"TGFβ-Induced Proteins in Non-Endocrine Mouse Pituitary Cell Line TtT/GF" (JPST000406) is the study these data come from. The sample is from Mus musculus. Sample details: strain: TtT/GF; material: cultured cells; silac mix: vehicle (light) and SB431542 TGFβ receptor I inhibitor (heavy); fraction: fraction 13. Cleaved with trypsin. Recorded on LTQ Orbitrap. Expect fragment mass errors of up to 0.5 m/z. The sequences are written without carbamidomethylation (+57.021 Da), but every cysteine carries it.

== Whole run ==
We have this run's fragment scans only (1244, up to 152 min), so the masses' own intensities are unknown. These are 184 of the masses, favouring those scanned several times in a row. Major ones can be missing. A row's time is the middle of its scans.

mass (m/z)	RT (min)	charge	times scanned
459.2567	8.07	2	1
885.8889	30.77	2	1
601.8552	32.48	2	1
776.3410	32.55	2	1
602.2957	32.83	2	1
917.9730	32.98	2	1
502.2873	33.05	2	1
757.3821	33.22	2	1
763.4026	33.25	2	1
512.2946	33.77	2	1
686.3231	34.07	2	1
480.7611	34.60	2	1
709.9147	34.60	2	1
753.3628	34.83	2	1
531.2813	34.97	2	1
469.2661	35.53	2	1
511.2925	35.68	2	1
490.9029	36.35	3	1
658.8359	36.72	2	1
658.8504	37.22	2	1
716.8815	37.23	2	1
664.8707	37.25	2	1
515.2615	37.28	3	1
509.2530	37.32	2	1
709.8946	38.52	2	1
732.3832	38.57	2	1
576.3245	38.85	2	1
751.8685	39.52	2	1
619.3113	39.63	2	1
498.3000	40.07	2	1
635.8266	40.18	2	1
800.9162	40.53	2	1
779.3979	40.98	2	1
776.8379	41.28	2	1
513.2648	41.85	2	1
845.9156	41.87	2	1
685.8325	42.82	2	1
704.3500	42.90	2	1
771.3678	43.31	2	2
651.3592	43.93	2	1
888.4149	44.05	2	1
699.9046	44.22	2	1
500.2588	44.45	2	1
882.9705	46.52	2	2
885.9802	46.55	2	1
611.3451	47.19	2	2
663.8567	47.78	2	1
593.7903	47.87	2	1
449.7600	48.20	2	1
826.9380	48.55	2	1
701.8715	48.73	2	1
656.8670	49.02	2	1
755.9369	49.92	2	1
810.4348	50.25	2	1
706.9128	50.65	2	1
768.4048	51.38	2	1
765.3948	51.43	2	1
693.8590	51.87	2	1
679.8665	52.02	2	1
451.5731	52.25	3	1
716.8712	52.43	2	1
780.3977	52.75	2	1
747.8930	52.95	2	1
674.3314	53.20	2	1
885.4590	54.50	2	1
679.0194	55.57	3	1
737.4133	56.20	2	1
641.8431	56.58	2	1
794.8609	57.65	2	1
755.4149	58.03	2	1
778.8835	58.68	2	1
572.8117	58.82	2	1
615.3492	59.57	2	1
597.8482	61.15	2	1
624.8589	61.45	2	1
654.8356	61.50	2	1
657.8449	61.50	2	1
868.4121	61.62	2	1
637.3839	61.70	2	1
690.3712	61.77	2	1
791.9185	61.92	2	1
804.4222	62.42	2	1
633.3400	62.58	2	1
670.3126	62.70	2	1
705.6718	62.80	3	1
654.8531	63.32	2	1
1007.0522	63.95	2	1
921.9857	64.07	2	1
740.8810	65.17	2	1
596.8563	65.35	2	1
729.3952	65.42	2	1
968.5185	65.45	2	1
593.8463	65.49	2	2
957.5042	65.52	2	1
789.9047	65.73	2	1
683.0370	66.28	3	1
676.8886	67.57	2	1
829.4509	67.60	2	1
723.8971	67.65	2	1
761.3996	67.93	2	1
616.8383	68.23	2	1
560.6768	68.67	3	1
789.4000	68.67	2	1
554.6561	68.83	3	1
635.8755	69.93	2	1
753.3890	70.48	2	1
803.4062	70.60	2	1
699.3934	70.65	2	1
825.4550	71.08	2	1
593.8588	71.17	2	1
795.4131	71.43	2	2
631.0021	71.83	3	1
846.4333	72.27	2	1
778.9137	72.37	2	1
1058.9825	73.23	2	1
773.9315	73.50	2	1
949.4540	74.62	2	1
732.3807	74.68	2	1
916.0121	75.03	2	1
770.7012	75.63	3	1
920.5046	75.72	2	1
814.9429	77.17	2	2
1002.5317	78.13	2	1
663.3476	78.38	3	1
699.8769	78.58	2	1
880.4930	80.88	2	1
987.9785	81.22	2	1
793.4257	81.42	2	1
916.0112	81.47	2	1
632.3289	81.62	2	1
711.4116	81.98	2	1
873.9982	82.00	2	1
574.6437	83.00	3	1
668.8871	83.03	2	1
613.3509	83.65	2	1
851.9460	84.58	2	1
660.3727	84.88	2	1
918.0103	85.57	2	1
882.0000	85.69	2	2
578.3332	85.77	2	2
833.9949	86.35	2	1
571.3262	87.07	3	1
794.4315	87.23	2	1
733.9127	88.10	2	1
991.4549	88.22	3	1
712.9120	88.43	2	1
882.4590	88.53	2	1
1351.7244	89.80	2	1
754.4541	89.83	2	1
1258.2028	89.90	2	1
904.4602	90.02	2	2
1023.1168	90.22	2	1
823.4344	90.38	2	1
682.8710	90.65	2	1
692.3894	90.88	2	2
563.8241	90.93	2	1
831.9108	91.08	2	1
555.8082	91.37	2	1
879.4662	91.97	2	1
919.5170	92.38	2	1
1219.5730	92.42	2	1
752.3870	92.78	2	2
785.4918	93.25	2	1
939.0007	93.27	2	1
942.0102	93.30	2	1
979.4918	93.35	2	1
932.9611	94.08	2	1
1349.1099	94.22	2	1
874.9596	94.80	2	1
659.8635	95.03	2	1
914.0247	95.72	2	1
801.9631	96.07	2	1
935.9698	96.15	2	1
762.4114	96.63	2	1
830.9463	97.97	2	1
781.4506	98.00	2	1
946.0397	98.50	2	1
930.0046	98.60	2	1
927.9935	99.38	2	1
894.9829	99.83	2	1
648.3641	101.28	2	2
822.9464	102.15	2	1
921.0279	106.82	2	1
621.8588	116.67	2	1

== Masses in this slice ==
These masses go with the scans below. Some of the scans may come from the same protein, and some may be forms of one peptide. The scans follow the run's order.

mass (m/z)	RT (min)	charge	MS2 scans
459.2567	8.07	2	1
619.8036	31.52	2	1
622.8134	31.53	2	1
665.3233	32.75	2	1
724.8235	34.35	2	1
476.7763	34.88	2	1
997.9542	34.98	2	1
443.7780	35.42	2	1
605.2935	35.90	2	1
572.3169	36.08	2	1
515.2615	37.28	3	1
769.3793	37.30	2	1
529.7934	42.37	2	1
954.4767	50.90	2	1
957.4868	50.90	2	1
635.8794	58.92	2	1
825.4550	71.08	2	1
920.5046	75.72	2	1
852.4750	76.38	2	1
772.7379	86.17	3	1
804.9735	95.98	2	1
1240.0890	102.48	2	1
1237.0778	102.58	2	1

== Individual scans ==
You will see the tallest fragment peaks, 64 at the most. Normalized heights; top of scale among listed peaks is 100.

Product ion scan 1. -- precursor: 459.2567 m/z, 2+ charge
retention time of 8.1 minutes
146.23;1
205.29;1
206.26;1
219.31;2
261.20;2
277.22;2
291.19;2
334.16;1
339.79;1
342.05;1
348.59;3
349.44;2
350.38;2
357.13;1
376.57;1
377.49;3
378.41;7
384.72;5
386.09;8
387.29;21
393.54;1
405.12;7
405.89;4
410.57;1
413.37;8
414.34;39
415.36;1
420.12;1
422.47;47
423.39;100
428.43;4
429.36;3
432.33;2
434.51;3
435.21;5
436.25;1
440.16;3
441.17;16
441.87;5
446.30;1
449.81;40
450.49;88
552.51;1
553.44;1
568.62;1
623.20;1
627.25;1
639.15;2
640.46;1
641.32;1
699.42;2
What it could be:
- MSSR(+6.02)TAPR(+6.02) - 0.95
Protein: 5-hydroxyisourate hydrolase (Urah, A0A0A0MQC3)
Labelled peaks: 261.20 is y2-NH3, 350.38 is y6++, 432.33 is y4-H2O, 440.16 is a4, 450.49 is prec-H2O++, 699.42 is y6

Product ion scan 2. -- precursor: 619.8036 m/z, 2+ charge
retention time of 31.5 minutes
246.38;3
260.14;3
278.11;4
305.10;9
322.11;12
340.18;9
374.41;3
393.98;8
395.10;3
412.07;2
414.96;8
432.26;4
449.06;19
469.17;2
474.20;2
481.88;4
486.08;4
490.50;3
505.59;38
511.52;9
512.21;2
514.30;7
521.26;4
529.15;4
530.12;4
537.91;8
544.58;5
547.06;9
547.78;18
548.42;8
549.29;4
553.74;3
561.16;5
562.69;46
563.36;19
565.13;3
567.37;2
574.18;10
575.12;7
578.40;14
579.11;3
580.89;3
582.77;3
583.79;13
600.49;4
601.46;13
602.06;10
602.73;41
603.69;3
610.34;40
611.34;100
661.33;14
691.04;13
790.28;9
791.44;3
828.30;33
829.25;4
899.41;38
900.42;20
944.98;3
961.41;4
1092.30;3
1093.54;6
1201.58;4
What it could be:
- NPQAHIEGNMK - 0.99
Protein: GDP-mannose 4,6 dehydratase (Gmds, Q8K0C9)
Labelled peaks: 260.14 is y2-H2O, 278.11 is y2, 322.11 is b3-H2O, 340.18 is b3, 393.98 is b4-NH3, 395.10 is b4-NH3 iso1, 414.96 is y7++, 449.06 is y4, 514.30 is y9++, 530.12 is b5-H2O, 561.16 is y5-NH3, 562.69 is y10++, 578.40 is y5, 610.34 is prec-H2O++, 661.33 is b6, 691.04 is y6, 790.28 is b7, 791.44 is b7 iso1, 828.30 is y7, 899.41 is y8, 900.42 is y8 iso1, 961.41 is b9, 1092.30 is b10

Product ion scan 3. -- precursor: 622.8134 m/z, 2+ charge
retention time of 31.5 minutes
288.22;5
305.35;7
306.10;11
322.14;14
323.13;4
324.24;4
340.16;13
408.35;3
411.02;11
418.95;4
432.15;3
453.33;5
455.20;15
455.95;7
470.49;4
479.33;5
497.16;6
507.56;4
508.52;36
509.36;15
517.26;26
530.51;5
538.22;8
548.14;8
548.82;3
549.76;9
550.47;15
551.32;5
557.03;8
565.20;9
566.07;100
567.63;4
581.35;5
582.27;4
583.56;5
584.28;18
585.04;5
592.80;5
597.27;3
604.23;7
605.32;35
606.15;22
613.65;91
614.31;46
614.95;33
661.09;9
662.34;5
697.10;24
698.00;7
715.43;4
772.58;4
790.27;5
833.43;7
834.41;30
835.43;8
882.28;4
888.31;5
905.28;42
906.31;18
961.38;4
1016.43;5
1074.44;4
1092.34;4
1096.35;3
Against scan 2, the neutral mass is about 6.02 Da heavier. Shared peaks include scan 2's b3, b6, b7, b9 and b10. Shifted by that mass: that scan's y4 to 455.20, y5 to 584.28, y6 to 697.10, y7 to 834.41, y8 to 905.28.
What it could be:
- NPQAHIEGNMK(+6.02) - 0.99
Protein: GDP-mannose 4,6 dehydratase (Gmds, Q8K0C9)
Labelled peaks: 322.14 is b3-H2O, 340.16 is b3, 411.02 is b4, 455.20 is y4, 517.26 is y9++, 548.14 is b5, 566.07 is y10++, 584.28 is y5, 613.65 is prec-H2O++, 661.09 is b6, 697.10 is y6, 698.00 is y6 iso1, 790.27 is b7, 834.41 is y7, 835.43 is y7 iso1, 888.31 is y8-NH3, 905.28 is y8, 906.31 is y8 iso1, 961.38 is b9, 1016.43 is y9-NH3, 1074.44 is b10-H2O, 1092.34 is b10

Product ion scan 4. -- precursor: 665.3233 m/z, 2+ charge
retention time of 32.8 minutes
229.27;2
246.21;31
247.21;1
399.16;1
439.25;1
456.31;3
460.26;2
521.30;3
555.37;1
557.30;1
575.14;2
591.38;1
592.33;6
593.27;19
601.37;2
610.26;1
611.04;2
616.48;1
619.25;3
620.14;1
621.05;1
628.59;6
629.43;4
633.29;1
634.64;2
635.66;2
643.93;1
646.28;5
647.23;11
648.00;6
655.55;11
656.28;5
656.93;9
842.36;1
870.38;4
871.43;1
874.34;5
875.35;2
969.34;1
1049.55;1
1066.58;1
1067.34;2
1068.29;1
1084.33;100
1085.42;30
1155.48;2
What it could be:
- GAGNRPGMEVDAR - 0.99
Protein: Dihydropyrimidinase-like 3 (Dpysl3, E9PWE8)
Labelled peaks: 229.27 is y2-NH3, 246.21 is y2, 456.31 is b5, 460.26 is y4, 592.33 is b7-H2O, 593.27 is b7-NH3, 656.28 is prec-H2O++, 870.38 is b9, 871.43 is b9 iso1, 874.34 is y8, 875.35 is y8 iso1, 1067.34 is b11-NH3, 1068.29 is b11-NH3 iso1, 1084.33 is b11, 1085.42 is b11 iso1

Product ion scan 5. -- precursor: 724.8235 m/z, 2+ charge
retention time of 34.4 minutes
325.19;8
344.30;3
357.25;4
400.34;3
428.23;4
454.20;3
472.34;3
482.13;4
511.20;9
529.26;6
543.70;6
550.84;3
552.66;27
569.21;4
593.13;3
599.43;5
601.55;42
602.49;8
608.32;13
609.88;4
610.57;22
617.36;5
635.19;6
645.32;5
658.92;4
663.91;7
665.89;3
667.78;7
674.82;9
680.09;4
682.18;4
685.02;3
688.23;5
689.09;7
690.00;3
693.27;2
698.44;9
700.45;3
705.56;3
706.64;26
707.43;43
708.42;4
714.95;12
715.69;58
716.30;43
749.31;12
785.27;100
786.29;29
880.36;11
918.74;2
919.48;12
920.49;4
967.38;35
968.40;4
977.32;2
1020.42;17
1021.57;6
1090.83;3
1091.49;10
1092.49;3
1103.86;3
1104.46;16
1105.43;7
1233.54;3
What it could be:
- NTEHSMNYQYR(+6.02) - 0.99
Protein: Interleukin enhancer-binding factor 3 (Ilf3, Q9Z1X4)
Labelled peaks: 344.30 is y2, 472.34 is y3, 482.13 is b4, 552.66 is y8++, 569.21 is b5, 608.32 is y9-H2O++, 635.19 is y4, 667.78 is y10++, 682.18 is b6-H2O, 715.69 is prec-H2O++, 749.31 is y5, 880.36 is y6, 967.38 is y7, 968.40 is y7 iso1, 977.32 is b8, 1104.46 is y8, 1105.43 is b9, 1233.54 is y9

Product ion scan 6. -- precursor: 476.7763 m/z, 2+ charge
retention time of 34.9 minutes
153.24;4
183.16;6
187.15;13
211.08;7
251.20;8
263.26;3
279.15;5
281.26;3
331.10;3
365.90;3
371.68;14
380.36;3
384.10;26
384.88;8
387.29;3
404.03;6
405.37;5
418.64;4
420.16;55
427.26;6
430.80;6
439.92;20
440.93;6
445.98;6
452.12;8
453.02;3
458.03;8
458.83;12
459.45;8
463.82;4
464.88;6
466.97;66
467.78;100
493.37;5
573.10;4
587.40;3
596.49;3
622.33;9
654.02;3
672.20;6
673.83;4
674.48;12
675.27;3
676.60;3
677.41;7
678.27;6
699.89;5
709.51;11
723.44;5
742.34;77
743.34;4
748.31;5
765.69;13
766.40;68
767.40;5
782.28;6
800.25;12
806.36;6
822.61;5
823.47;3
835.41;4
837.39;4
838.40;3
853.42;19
What it could be:
- VSGSELVQK(+6.02) - 0.99
Protein: 26S proteasome regulatory subunit 8 (Psmc5, P62196)
Labelled peaks: 153.24 is y1, 187.15 is b2, 281.26 is y2, 331.10 is b4, 380.36 is y3, 384.10 is y7++, 467.78 is prec-H2O++, 493.37 is y4, 622.33 is y5, 709.51 is y6, 748.31 is y7-H2O, 766.40 is y7, 767.40 is y7 iso1, 782.28 is b8-H2O, 800.25 is b8, 835.41 is y8-H2O, 853.42 is y8

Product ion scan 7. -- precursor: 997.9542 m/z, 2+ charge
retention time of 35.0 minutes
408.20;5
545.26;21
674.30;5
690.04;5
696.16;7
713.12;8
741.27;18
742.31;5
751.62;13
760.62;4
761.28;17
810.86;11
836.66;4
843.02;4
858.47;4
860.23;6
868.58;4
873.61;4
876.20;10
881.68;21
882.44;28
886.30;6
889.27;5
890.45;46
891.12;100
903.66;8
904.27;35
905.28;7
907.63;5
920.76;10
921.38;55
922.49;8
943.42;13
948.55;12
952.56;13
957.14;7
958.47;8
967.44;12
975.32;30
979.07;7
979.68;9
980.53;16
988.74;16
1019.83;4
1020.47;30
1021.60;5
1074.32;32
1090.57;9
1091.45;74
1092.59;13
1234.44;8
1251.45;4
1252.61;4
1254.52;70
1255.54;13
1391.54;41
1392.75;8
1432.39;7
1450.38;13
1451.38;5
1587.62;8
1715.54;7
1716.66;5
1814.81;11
What it could be:
- VDCTQHYAVCSEHQVR(+6.02) - 0.99
Protein: Thioredoxin domain-containing protein 5 (Txndc5, Q91W90)
Labelled peaks: 408.20 is y3, 545.26 is y4, 674.30 is y5, 696.16 is y11++, 713.12 is a6, 741.27 is b6, 742.31 is b6 iso1, 761.28 is y6, 810.86 is y13++, 858.47 is b14++, 876.20 is a7, 886.30 is b7-H2O, 891.12 is y14++, 904.27 is b7, 905.28 is b7 iso1, 921.38 is y7, 922.49 is y7 iso1, 948.55 is y15++, 975.32 is b8, 988.74 is prec-H2O++, 1020.47 is y8, 1021.60 is y8 iso1, 1074.32 is b9, 1091.45 is y9, 1092.59 is y9 iso1, 1234.44 is b10, 1254.52 is y10, 1255.54 is y10 iso1, 1391.54 is y11, 1432.39 is b12-H2O, 1450.38 is b12, 1451.38 is b12 iso1, 1587.62 is b13, 1715.54 is b14, 1716.66 is b14 iso1, 1814.81 is b15

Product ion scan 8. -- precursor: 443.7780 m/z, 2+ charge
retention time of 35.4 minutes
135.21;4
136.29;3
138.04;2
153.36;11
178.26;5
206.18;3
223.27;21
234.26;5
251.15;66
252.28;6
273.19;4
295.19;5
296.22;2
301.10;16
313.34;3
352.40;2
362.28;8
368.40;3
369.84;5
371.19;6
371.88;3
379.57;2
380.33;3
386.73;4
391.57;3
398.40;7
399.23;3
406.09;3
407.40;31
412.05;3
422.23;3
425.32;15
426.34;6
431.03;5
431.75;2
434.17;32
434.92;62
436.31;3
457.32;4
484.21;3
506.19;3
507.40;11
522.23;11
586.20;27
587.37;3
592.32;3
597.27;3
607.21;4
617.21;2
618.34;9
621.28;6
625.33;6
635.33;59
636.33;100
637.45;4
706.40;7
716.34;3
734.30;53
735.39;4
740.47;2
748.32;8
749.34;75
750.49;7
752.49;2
What it could be:
- HLEAALVK(+6.02) - 0.99
Protein: Serine/arginine repetitive matrix protein 2 (Srrm2, Q8BTI8)
Labelled peaks: 153.36 is y1, 223.27 is a2, 251.15 is b2, 362.28 is b3-H2O, 380.33 is b3, 434.92 is prec-H2O++, 436.31 is y4, 507.40 is y5, 522.23 is b5, 618.34 is y6-H2O, 635.33 is b6, 636.33 is y6, 637.45 is y6 iso1, 716.34 is b7-H2O, 734.30 is b7, 735.39 is b7 iso1, 749.34 is y7, 750.49 is y7 iso1

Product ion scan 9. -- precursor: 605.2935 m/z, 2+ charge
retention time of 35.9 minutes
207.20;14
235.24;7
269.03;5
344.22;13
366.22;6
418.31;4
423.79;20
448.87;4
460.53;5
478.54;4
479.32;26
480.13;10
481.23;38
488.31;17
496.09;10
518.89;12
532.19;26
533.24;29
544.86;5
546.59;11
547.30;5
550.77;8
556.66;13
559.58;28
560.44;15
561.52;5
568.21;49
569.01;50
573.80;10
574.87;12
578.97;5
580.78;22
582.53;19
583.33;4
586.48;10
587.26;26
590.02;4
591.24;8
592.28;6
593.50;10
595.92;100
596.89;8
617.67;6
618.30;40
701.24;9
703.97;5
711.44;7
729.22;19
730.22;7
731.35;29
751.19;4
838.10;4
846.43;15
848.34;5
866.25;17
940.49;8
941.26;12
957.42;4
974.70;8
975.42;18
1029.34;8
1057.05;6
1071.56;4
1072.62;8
What it could be:
- SFEDIHHYR(+6.02) - 0.99
Protein: GTPase KRas (Kras, P32883)
Labelled peaks: 207.20 is a2, 344.22 is y2, 366.22 is y5++, 423.79 is y6++, 479.32 is y7-H2O++ or b4, 481.23 is y3, 488.31 is y7++, 595.92 is prec-H2O++, 618.30 is y4, 729.22 is b6, 730.22 is b6 iso1, 731.35 is y5, 846.43 is y6, 848.34 is b7-H2O, 866.25 is b7, 957.42 is y7-H2O, 975.42 is y7, 1029.34 is b8

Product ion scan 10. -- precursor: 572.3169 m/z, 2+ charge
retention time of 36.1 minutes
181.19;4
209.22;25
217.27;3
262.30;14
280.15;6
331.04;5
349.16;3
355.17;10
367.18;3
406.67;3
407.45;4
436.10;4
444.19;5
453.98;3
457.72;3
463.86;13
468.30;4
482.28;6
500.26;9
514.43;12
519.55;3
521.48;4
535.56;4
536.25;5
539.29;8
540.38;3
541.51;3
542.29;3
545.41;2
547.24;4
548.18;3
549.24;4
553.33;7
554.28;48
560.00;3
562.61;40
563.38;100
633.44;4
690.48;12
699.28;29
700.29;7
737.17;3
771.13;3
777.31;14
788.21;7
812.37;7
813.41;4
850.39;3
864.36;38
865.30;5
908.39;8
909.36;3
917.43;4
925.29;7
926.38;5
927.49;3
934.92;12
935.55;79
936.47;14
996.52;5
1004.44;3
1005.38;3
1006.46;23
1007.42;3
What it could be:
- HAASSGPELLR(+6.02) - 0.99
Protein: Disintegrin and metalloproteinase domain-containing protein 10 (Adam10, O35598)
Labelled peaks: 209.22 is b2, 262.30 is b3-H2O, 280.15 is b3, 349.16 is b4-H2O, 367.18 is b4, 407.45 is y3, 536.25 is y4, 563.38 is prec-H2O++, 633.44 is y5, 690.48 is y6, 777.31 is y7, 850.39 is b9, 864.36 is y8, 865.30 is y8 iso1, 917.43 is y9-H2O, 935.55 is y9, 936.47 is y9 iso1, 1006.46 is y10, 1007.42 is y10 iso1

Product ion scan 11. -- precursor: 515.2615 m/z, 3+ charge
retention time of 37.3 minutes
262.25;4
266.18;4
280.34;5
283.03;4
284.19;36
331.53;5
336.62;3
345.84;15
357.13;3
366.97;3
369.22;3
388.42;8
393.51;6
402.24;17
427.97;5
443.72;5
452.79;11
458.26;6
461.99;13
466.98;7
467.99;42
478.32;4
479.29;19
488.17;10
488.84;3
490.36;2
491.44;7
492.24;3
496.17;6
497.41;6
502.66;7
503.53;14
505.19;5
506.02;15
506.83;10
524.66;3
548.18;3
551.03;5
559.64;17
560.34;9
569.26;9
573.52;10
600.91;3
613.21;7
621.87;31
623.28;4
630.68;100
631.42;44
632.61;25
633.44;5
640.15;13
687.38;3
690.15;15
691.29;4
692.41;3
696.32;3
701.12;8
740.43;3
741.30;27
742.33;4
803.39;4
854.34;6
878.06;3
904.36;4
What it could be:
- AAHSEGHITAGLDMK(+6.02) - 0.99
Protein: T-complex protein 1 subunit beta (Cct2, P80314)
Labelled peaks: 284.19 is y2, 345.84 is b7++, 366.97 is b4, 402.24 is b8++, 452.79 is b9++, 467.99 is y13+++, 479.29 is b10-H2O++, 488.17 is b10++, 524.66 is y10++, 569.26 is y5, 573.52 is b12++, 621.87 is b13-H2O++, 630.68 is b13++, 640.15 is y6, 690.15 is b7, 691.29 is b7 iso1, 696.32 is b14++, 701.12 is y13++, 741.30 is y7, 742.33 is y7 iso1, 803.39 is b8, 854.34 is y8, 904.36 is b9

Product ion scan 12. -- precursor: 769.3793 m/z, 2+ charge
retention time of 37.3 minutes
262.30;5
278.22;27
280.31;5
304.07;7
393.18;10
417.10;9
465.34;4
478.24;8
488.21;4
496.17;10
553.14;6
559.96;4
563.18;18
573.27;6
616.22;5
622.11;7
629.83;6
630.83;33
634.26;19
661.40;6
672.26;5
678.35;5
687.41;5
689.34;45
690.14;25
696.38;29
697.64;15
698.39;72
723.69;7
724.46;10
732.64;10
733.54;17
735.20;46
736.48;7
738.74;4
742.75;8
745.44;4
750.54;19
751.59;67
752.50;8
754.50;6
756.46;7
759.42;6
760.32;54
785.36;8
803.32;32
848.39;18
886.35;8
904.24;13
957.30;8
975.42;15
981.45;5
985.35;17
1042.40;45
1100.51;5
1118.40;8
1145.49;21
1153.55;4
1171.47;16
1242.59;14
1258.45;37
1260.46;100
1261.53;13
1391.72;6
Compared with scan 11, the neutral mass is about 6.02 Da lighter. Recurring here: that scan's b8, b9, b12++, b13++ and b14++. Moved by the same mass: that scan's y2 to 278.22, y5 to 563.18, y6 to 634.26, y7 to 735.20, y8 to 848.39.
What it could be:
- AAHSEGHITAGLDMK - 0.99
Protein: T-complex protein 1 subunit beta (Cct2, P80314)
Labelled peaks: 278.22 is y2, 393.18 is y3, 478.24 is b5-H2O, 496.17 is b5, 553.14 is b6, 563.18 is y5, 573.27 is b12++, 616.22 is y6-H2O, 629.83 is y12++, 630.83 is b13++, 634.26 is y6, 672.26 is b7-H2O, 689.34 is y13-H2O++, 696.38 is b14++, 698.39 is y13++, 735.20 is y7, 760.32 is prec-H2O++, 785.36 is b8-H2O, 803.32 is b8, 848.39 is y8, 886.35 is b9-H2O, 904.24 is b9, 957.30 is b10-H2O, 975.42 is b10, 985.35 is y9, 1042.40 is y10, 1145.49 is b12, 1153.55 is y11-H2O, 1171.47 is y11, 1242.59 is b13-H2O, 1258.45 is y12, 1260.46 is b13, 1261.53 is b13 iso1, 1391.72 is b14

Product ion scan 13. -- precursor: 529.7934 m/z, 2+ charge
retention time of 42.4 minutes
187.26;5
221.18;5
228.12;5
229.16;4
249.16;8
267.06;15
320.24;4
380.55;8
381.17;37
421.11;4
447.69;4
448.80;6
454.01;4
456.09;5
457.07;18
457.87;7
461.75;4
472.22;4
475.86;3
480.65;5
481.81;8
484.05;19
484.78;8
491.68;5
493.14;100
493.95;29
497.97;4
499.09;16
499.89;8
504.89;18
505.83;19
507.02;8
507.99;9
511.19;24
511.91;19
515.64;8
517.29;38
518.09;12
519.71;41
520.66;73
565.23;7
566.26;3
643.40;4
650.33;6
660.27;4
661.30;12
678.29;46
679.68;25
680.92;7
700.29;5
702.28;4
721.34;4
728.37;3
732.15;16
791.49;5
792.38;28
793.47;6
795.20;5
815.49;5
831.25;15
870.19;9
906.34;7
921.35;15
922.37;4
What it could be:
- HEANLLPMK(+6.02) - 0.99
Protein: Growth arrest-specific protein 2 (Gas2, P11862)
Labelled peaks: 249.16 is b2-H2O, 267.06 is b2, 381.17 is y3, 520.66 is prec-H2O++, 565.23 is b5, 566.26 is b5 iso1, 650.33 is a6, 660.27 is b6-H2O, 661.30 is b6-NH3, 678.29 is b6, 721.34 is y6, 792.38 is y7, 793.47 is y7 iso1, 906.34 is b8, 921.35 is y8, 922.37 is y8 iso1

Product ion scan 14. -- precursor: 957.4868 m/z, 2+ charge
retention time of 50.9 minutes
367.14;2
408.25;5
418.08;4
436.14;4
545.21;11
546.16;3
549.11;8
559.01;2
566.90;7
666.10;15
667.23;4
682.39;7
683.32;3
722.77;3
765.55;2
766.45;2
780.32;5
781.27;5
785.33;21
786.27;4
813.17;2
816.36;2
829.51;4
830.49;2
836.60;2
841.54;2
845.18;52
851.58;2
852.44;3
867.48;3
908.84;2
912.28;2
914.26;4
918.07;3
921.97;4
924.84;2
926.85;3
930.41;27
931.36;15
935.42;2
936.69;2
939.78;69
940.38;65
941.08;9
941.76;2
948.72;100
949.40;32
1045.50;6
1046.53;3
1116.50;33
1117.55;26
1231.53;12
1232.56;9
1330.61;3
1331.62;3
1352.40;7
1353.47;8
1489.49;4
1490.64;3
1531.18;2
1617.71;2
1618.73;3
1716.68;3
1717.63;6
What it could be:
- QPGTSLVDADTFHHQVR(+6.02) - 0.99
Protein: Emerin (Emd, O08579)
Labelled peaks: 367.14 is b4-NH3, 408.25 is y3, 545.21 is y4, 546.16 is y4 iso1, 666.10 is y11++, 682.39 is y5, 683.32 is b7, 780.32 is b8-H2O, 829.51 is y6, 830.49 is y6 iso1, 845.18 is y15++, 852.44 is b9-NH3, 930.41 is y7, 931.36 is y7 iso1, 948.72 is prec-H2O++, 949.40 is prec-NH3++, 1045.50 is y8, 1046.53 is y8 iso1, 1116.50 is y9, 1117.55 is y9 iso1, 1231.53 is y10, 1232.56 is b12, 1330.61 is y11, 1617.71 is b15-NH3, 1716.68 is b16-NH3

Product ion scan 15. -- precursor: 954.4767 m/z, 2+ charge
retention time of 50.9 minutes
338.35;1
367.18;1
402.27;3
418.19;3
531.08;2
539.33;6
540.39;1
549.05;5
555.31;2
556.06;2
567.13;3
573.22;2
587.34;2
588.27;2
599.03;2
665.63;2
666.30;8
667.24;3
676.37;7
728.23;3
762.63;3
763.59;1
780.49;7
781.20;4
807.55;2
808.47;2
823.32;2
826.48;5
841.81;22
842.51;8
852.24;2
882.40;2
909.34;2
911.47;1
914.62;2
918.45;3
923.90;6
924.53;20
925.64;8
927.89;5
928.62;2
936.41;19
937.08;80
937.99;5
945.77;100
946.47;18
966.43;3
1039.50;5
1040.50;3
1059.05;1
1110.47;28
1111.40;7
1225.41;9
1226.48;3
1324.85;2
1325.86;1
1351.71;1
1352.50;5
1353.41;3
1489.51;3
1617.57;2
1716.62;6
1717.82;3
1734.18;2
Against scan 14, the neutral mass is about 6.02 Da lighter. Moved by the same mass: scan 14's y3 to 402.27, y4 to 539.33, y5 to 676.37, y6 to 823.32, y7 to 924.53.
What it could be:
- QPGTSLVDADTFHHQVR - 0.99
Protein: Emerin (Emd, O08579)
Labelled peaks: 367.18 is b4-NH3, 402.27 is y3, 539.33 is y4, 540.39 is y4 iso1, 567.13 is b6-NH3, 666.30 is b7-NH3, 667.24 is b7-NH3 iso1, 676.37 is y5, 780.49 is b8-H2O, 823.32 is y6, 841.81 is y15++, 924.53 is y7, 925.64 is y7 iso1, 945.77 is prec-H2O++, 966.43 is b10-H2O, 1039.50 is y8, 1040.50 is y8 iso1, 1110.47 is y9, 1111.40 is y9 iso1, 1225.41 is y10, 1226.48 is y10 iso1

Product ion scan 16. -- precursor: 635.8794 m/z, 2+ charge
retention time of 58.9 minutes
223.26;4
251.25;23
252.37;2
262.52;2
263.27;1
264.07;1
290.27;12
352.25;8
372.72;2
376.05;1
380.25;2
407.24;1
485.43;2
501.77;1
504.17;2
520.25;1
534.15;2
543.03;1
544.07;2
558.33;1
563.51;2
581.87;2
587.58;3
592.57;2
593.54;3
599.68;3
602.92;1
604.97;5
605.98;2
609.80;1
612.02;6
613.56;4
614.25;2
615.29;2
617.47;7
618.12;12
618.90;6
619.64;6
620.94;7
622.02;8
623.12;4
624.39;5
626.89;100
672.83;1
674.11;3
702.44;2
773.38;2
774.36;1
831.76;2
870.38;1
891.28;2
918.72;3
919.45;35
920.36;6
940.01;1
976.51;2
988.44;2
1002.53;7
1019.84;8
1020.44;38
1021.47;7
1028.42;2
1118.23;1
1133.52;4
What it could be:
- HLTPVTLELGGK(+6.02) - 0.95
Protein: Aldehyde dehydrogenase, dimeric NADP-preferring (Aldh3a1, P47739) (or a close relative)
Labelled peaks: 251.25 is b2, 352.25 is b3, 626.89 is prec-H2O++, 891.28 is b8, 919.45 is y9, 920.36 is y9 iso1, 1002.53 is y10-H2O, 1020.44 is y10, 1021.47 is y10 iso1, 1133.52 is y11

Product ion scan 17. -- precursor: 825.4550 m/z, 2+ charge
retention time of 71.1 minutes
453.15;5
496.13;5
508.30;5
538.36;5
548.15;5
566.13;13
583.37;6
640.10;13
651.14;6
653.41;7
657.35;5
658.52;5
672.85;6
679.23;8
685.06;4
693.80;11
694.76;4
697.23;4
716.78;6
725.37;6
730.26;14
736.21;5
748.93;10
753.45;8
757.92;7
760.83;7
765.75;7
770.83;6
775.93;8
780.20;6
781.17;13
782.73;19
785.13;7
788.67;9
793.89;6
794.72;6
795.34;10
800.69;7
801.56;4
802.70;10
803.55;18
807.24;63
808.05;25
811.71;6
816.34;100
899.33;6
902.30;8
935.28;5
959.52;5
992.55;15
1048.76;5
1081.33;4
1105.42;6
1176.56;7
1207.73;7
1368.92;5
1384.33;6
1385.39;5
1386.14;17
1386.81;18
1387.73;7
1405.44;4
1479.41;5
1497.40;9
What it could be:
- EK(+6.02)PLALYVFSNNDK(+6.02) - 0.99
Protein: Aldehyde dehydrogenase, dimeric NADP-preferring (Aldh3a1, P47739)
Labelled peaks: 496.13 is y4, 566.13 is y5-NH3, 583.37 is y5, 658.52 is b6, 693.80 is y12++, 730.26 is y6, 803.55 is b7-H2O, 816.34 is prec-H2O++, 992.55 is y8, 1105.42 is y9, 1176.56 is y10, 1386.81 is y12, 1387.73 is y12 iso1

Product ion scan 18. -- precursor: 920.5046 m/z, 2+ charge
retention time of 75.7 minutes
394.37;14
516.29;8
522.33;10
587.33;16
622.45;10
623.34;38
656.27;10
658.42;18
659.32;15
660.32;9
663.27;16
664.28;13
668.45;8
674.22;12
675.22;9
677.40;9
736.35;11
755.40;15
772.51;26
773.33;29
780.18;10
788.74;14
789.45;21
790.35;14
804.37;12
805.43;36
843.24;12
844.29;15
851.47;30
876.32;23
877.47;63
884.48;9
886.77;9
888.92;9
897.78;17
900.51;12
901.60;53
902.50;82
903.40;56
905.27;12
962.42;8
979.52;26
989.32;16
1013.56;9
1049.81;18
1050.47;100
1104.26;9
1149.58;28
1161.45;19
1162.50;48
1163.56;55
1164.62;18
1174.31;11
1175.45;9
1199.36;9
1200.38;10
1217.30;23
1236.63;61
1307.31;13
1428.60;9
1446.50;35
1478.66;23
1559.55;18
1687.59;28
What it could be:
- VYVGNASVAQDITQLQK(+6.02) - 0.99
Protein: Dual specificity protein phosphatase 3 (Dusp3, Q9D7X3)
Labelled peaks: 394.37 is y3, 516.29 is b5-NH3, 522.33 is y4, 587.33 is b6-NH3, 623.34 is y5, 663.27 is a7, 674.22 is b7-NH3, 736.35 is y6, 773.33 is b8-NH3, 789.45 is y15++, 843.24 is b9-H2O, 844.29 is b9-NH3, 851.47 is y7, 962.42 is y8-NH3, 979.52 is y8, 989.32 is b10, 1050.47 is y9, 1104.26 is b11, 1149.58 is y10, 1199.36 is b12-H2O, 1200.38 is b12-NH3, 1236.63 is y11, 1428.60 is b14-H2O, 1446.50 is b14, 1478.66 is y14, 1559.55 is b15, 1687.59 is b16

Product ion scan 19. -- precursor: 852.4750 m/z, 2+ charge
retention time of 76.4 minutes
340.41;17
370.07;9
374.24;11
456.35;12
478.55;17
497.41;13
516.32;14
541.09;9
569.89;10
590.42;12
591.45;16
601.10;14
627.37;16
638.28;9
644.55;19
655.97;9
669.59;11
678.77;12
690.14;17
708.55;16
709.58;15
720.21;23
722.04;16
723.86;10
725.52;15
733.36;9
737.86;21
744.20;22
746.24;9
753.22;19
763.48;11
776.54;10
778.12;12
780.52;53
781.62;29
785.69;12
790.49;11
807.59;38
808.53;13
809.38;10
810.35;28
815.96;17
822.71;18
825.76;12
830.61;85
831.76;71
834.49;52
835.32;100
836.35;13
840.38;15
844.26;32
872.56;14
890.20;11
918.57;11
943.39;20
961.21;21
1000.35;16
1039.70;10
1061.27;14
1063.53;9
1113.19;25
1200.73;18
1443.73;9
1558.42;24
What it could be:
- VIYQSLEGAVQAGQLK - 0.30
- something else - 0.70
Protein: Plectin (Plec, Q9QXS1), if the peptide is right
Labelled peaks: 370.07 is y3-H2O, 516.32 is y5, 746.24 is y14++, 844.26 is prec-NH3++, 890.20 is b8, 943.39 is b9-H2O, 1000.35 is y10, 1200.73 is y12

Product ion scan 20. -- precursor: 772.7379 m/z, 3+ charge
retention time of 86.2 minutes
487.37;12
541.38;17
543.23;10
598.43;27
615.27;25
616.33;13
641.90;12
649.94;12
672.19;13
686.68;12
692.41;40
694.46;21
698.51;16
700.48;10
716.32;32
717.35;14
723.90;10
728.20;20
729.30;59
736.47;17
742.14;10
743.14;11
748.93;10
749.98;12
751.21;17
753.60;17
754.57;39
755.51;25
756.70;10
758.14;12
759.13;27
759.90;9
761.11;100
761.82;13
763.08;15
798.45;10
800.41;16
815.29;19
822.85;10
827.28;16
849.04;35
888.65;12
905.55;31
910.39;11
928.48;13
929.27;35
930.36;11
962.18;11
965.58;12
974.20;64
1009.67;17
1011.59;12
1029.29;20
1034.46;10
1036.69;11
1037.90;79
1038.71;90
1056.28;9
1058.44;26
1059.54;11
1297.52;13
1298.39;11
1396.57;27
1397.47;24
What it could be:
- LQGAHLTSILSHEEQMFVNR(+6.02) - 0.99
Protein: Versican core protein (Vcan, E9PYH0)
Labelled peaks: 541.38 is y4, 641.90 is y10++ or b17+++, 649.94 is y16+++, 672.19 is y5, 692.41 is y18+++, 694.46 is b13++, 698.51 is y11++, 754.57 is y12++, 759.13 is b14++, 798.45 is y13++, 800.41 is y6, 822.85 is b15++, 849.04 is y14++, 888.65 is b16++, 905.55 is y15++, 929.27 is y7, 930.36 is y7 iso1, 962.18 is b17++, 974.20 is y16++, 1009.67 is y17++, 1011.59 is b18++, 1034.46 is b10, 1037.90 is y18++, 1058.44 is y8, 1059.54 is y8 iso1

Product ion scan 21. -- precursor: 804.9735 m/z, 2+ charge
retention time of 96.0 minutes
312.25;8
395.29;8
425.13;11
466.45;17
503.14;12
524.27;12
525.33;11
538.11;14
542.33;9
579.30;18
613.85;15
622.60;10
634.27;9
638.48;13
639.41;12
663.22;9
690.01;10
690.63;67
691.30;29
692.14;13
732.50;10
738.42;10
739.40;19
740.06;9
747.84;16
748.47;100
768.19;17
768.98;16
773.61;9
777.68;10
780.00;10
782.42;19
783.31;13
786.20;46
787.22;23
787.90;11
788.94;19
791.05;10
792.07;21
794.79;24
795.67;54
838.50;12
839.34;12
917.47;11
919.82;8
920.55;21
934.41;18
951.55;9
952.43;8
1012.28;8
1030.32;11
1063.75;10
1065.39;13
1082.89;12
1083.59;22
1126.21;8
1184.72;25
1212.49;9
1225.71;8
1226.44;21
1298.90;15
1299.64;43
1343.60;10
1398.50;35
What it could be:
- IPVDTYNNILTVLK(+6.02) - 0.99
Protein: Vacuolar protein sorting-associated protein 35 (Vps35, Q9EQH3)
Labelled peaks: 425.13 is b4, 466.45 is y4, 542.33 is y9++, 579.30 is y5, 748.47 is y13++, 795.67 is prec-H2O++, 917.47 is b8, 920.55 is y8, 1012.28 is b9-H2O, 1030.32 is b9, 1083.59 is y9, 1184.72 is y10, 1226.44 is b11-H2O, 1299.64 is y11, 1343.60 is b12, 1398.50 is y12

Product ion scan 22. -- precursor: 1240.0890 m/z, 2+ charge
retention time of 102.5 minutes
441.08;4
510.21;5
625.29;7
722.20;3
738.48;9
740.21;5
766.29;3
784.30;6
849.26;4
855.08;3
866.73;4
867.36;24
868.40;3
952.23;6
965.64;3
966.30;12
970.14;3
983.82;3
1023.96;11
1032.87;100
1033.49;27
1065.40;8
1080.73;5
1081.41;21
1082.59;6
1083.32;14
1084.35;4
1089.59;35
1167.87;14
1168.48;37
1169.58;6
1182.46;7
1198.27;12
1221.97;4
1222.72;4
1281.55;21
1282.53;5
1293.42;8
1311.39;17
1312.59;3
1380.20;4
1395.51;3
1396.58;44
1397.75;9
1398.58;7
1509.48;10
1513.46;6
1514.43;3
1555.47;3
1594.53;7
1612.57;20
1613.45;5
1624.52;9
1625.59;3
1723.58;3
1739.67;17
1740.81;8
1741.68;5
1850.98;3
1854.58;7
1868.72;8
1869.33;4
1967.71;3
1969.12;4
What it could be:
- DGELPVEDDIDLSDVELDDLEK(+6.02) - 0.99
Protein: Protein disulfide-isomerase A6 (Pdia6, Q922R8)
Labelled peaks: 510.21 is y4, 625.29 is y5, 722.20 is b7-H2O, 740.21 is b7, 849.26 is y7-H2O, 867.36 is y7, 868.40 is y7 iso1, 952.23 is b9-H2O, 966.30 is y8, 970.14 is b9, 1023.96 is y18-H2O++, 1032.87 is y18++, 1065.40 is b10-H2O, 1081.41 is y9, 1082.59 is y9 iso1, 1083.32 is b10, 1084.35 is b10 iso1, 1089.59 is y19++, 1168.48 is y10, 1169.58 is y10 iso1, 1182.46 is y21++, 1198.27 is b11, 1281.55 is y11, 1282.53 is y11 iso1, 1293.42 is b12-H2O, 1311.39 is b12, 1312.59 is b12 iso1, 1396.58 is y12, 1397.75 is y12 iso1, 1509.48 is y13, 1513.46 is b14, 1514.43 is b14 iso1, 1594.53 is b15-H2O, 1612.57 is b15, 1613.45 is b15 iso1, 1624.52 is y14, 1625.59 is y14 iso1, 1723.58 is b16-H2O, 1739.67 is y15, 1740.81 is y15 iso1, 1741.68 is b16, 1854.58 is b17, 1868.72 is y16, 1967.71 is y17

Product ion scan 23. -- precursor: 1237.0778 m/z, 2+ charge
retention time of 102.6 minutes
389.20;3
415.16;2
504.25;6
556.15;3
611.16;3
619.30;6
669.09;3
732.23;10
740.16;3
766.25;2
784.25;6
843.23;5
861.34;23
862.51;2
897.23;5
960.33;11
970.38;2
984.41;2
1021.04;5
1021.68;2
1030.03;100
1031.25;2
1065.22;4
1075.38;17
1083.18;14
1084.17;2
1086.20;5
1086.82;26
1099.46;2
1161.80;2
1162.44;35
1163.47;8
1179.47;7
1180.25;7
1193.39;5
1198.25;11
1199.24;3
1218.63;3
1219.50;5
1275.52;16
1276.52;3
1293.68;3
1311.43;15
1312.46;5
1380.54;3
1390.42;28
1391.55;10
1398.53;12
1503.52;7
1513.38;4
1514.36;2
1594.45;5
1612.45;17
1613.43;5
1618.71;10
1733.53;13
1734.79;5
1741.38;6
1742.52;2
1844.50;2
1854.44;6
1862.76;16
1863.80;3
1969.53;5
Against scan 22, this peptide measures about 6.02 Da lighter. The peaks in common include that scan's b7, b9, b10, b11, b12, b14 and b15. Moved by the same mass: scan 22's y4 to 504.25, y5 to 619.30, y7 to 861.34, y8 to 960.33, y9 to 1075.38.
What it could be:
- DGELPVEDDIDLSDVELDDLEK - 0.99
Protein: Protein disulfide-isomerase A6 (Pdia6, Q922R8)
Labelled peaks: 389.20 is y3, 415.16 is b4, 504.25 is y4, 611.16 is b6, 619.30 is y5, 732.23 is y6, 740.16 is b7, 843.23 is y7-H2O, 861.34 is y7, 862.51 is y7 iso1, 960.33 is y8, 970.38 is b9, 1030.03 is y18++, 1065.22 is b10-H2O, 1075.38 is y9, 1083.18 is b10, 1084.17 is b10 iso1, 1086.82 is y19++, 1162.44 is y10, 1163.47 is y10 iso1, 1179.47 is y21++, 1180.25 is b11-H2O, 1198.25 is b11, 1199.24 is b11 iso1, 1275.52 is y11, 1276.52 is y11 iso1, 1311.43 is b12, 1312.46 is b12 iso1, 1380.54 is b13-H2O, 1390.42 is y12, 1391.55 is y12 iso1, 1398.53 is b13, 1503.52 is y13, 1513.38 is b14, 1514.36 is b14 iso1, 1594.45 is b15-H2O, 1612.45 is b15, 1613.43 is b15 iso1, 1618.71 is y14, 1733.53 is y15, 1862.76 is y16, 1863.80 is y16 iso1

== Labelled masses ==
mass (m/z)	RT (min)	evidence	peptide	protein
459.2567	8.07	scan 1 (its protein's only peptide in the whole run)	MSSR(+6.02)TAPR(+6.02)	Urah (rests on one peptide)
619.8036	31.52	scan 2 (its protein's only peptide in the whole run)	NPQAHIEGNMK	Gmds (rests on one peptide)
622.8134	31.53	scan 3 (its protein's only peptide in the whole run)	NPQAHIEGNMK(+6.02)	Gmds (rests on one peptide)
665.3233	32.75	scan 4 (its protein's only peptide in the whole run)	GAGNRPGMEVDAR	Dpysl3 (rests on one peptide)
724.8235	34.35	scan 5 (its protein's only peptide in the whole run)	NTEHSMNYQYR(+6.02)	Ilf3 (rests on one peptide)
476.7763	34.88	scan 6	VSGSELVQK(+6.02)	Psmc5
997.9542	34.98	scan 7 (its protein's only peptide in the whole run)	VDCTQHYAVCSEHQVR(+6.02)	Txndc5 (rests on one peptide)
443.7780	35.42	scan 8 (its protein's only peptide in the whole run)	HLEAALVK(+6.02)	Srrm2 (rests on one peptide)
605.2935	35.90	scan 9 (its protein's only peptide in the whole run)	SFEDIHHYR(+6.02)	Kras (rests on one peptide)
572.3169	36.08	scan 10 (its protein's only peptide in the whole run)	HAASSGPELLR(+6.02)	Adam10 (rests on one peptide)
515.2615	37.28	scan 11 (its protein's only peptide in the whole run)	AAHSEGHITAGLDMK(+6.02)	Cct2 (rests on one peptide)
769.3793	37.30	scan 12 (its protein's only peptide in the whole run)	AAHSEGHITAGLDMK	Cct2 (rests on one peptide)
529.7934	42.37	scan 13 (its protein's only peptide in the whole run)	HEANLLPMK(+6.02)	Gas2 (rests on one peptide)
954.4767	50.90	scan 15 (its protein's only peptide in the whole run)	QPGTSLVDADTFHHQVR	Emd (rests on one peptide)
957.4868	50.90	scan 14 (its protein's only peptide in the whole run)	QPGTSLVDADTFHHQVR(+6.02)	Emd (rests on one peptide)
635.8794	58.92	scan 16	HLTPVTLELGGK(+6.02)	Aldh3a1 (or a close relative)
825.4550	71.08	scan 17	EK(+6.02)PLALYVFSNNDK(+6.02)	Aldh3a1
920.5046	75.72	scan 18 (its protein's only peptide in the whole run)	VYVGNASVAQDITQLQK(+6.02)	Dusp3 (rests on one peptide)
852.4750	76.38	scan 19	VIYQSLEGAVQAGQLK (only a guess)	Plec, if the peptide is right
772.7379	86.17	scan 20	LQGAHLTSILSHEEQMFVNR(+6.02)	Vcan
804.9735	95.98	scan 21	IPVDTYNNILTVLK(+6.02)	Vps35
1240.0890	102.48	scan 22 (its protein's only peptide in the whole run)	DGELPVEDDIDLSDVELDDLEK(+6.02)	Pdia6 (rests on one peptide)
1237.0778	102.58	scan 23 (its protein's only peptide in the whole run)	DGELPVEDDIDLSDVELDDLEK	Pdia6 (rests on one peptide)

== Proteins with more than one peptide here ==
- Scans 16 and 17: 2 peptides of Aldehyde dehydrogenase, dimeric NADP-preferring (Aldh3a1, P47739). These scans cover residues 203-214 and 359-372 of its 453 residues. 1 of the peptides could also come from a close relative.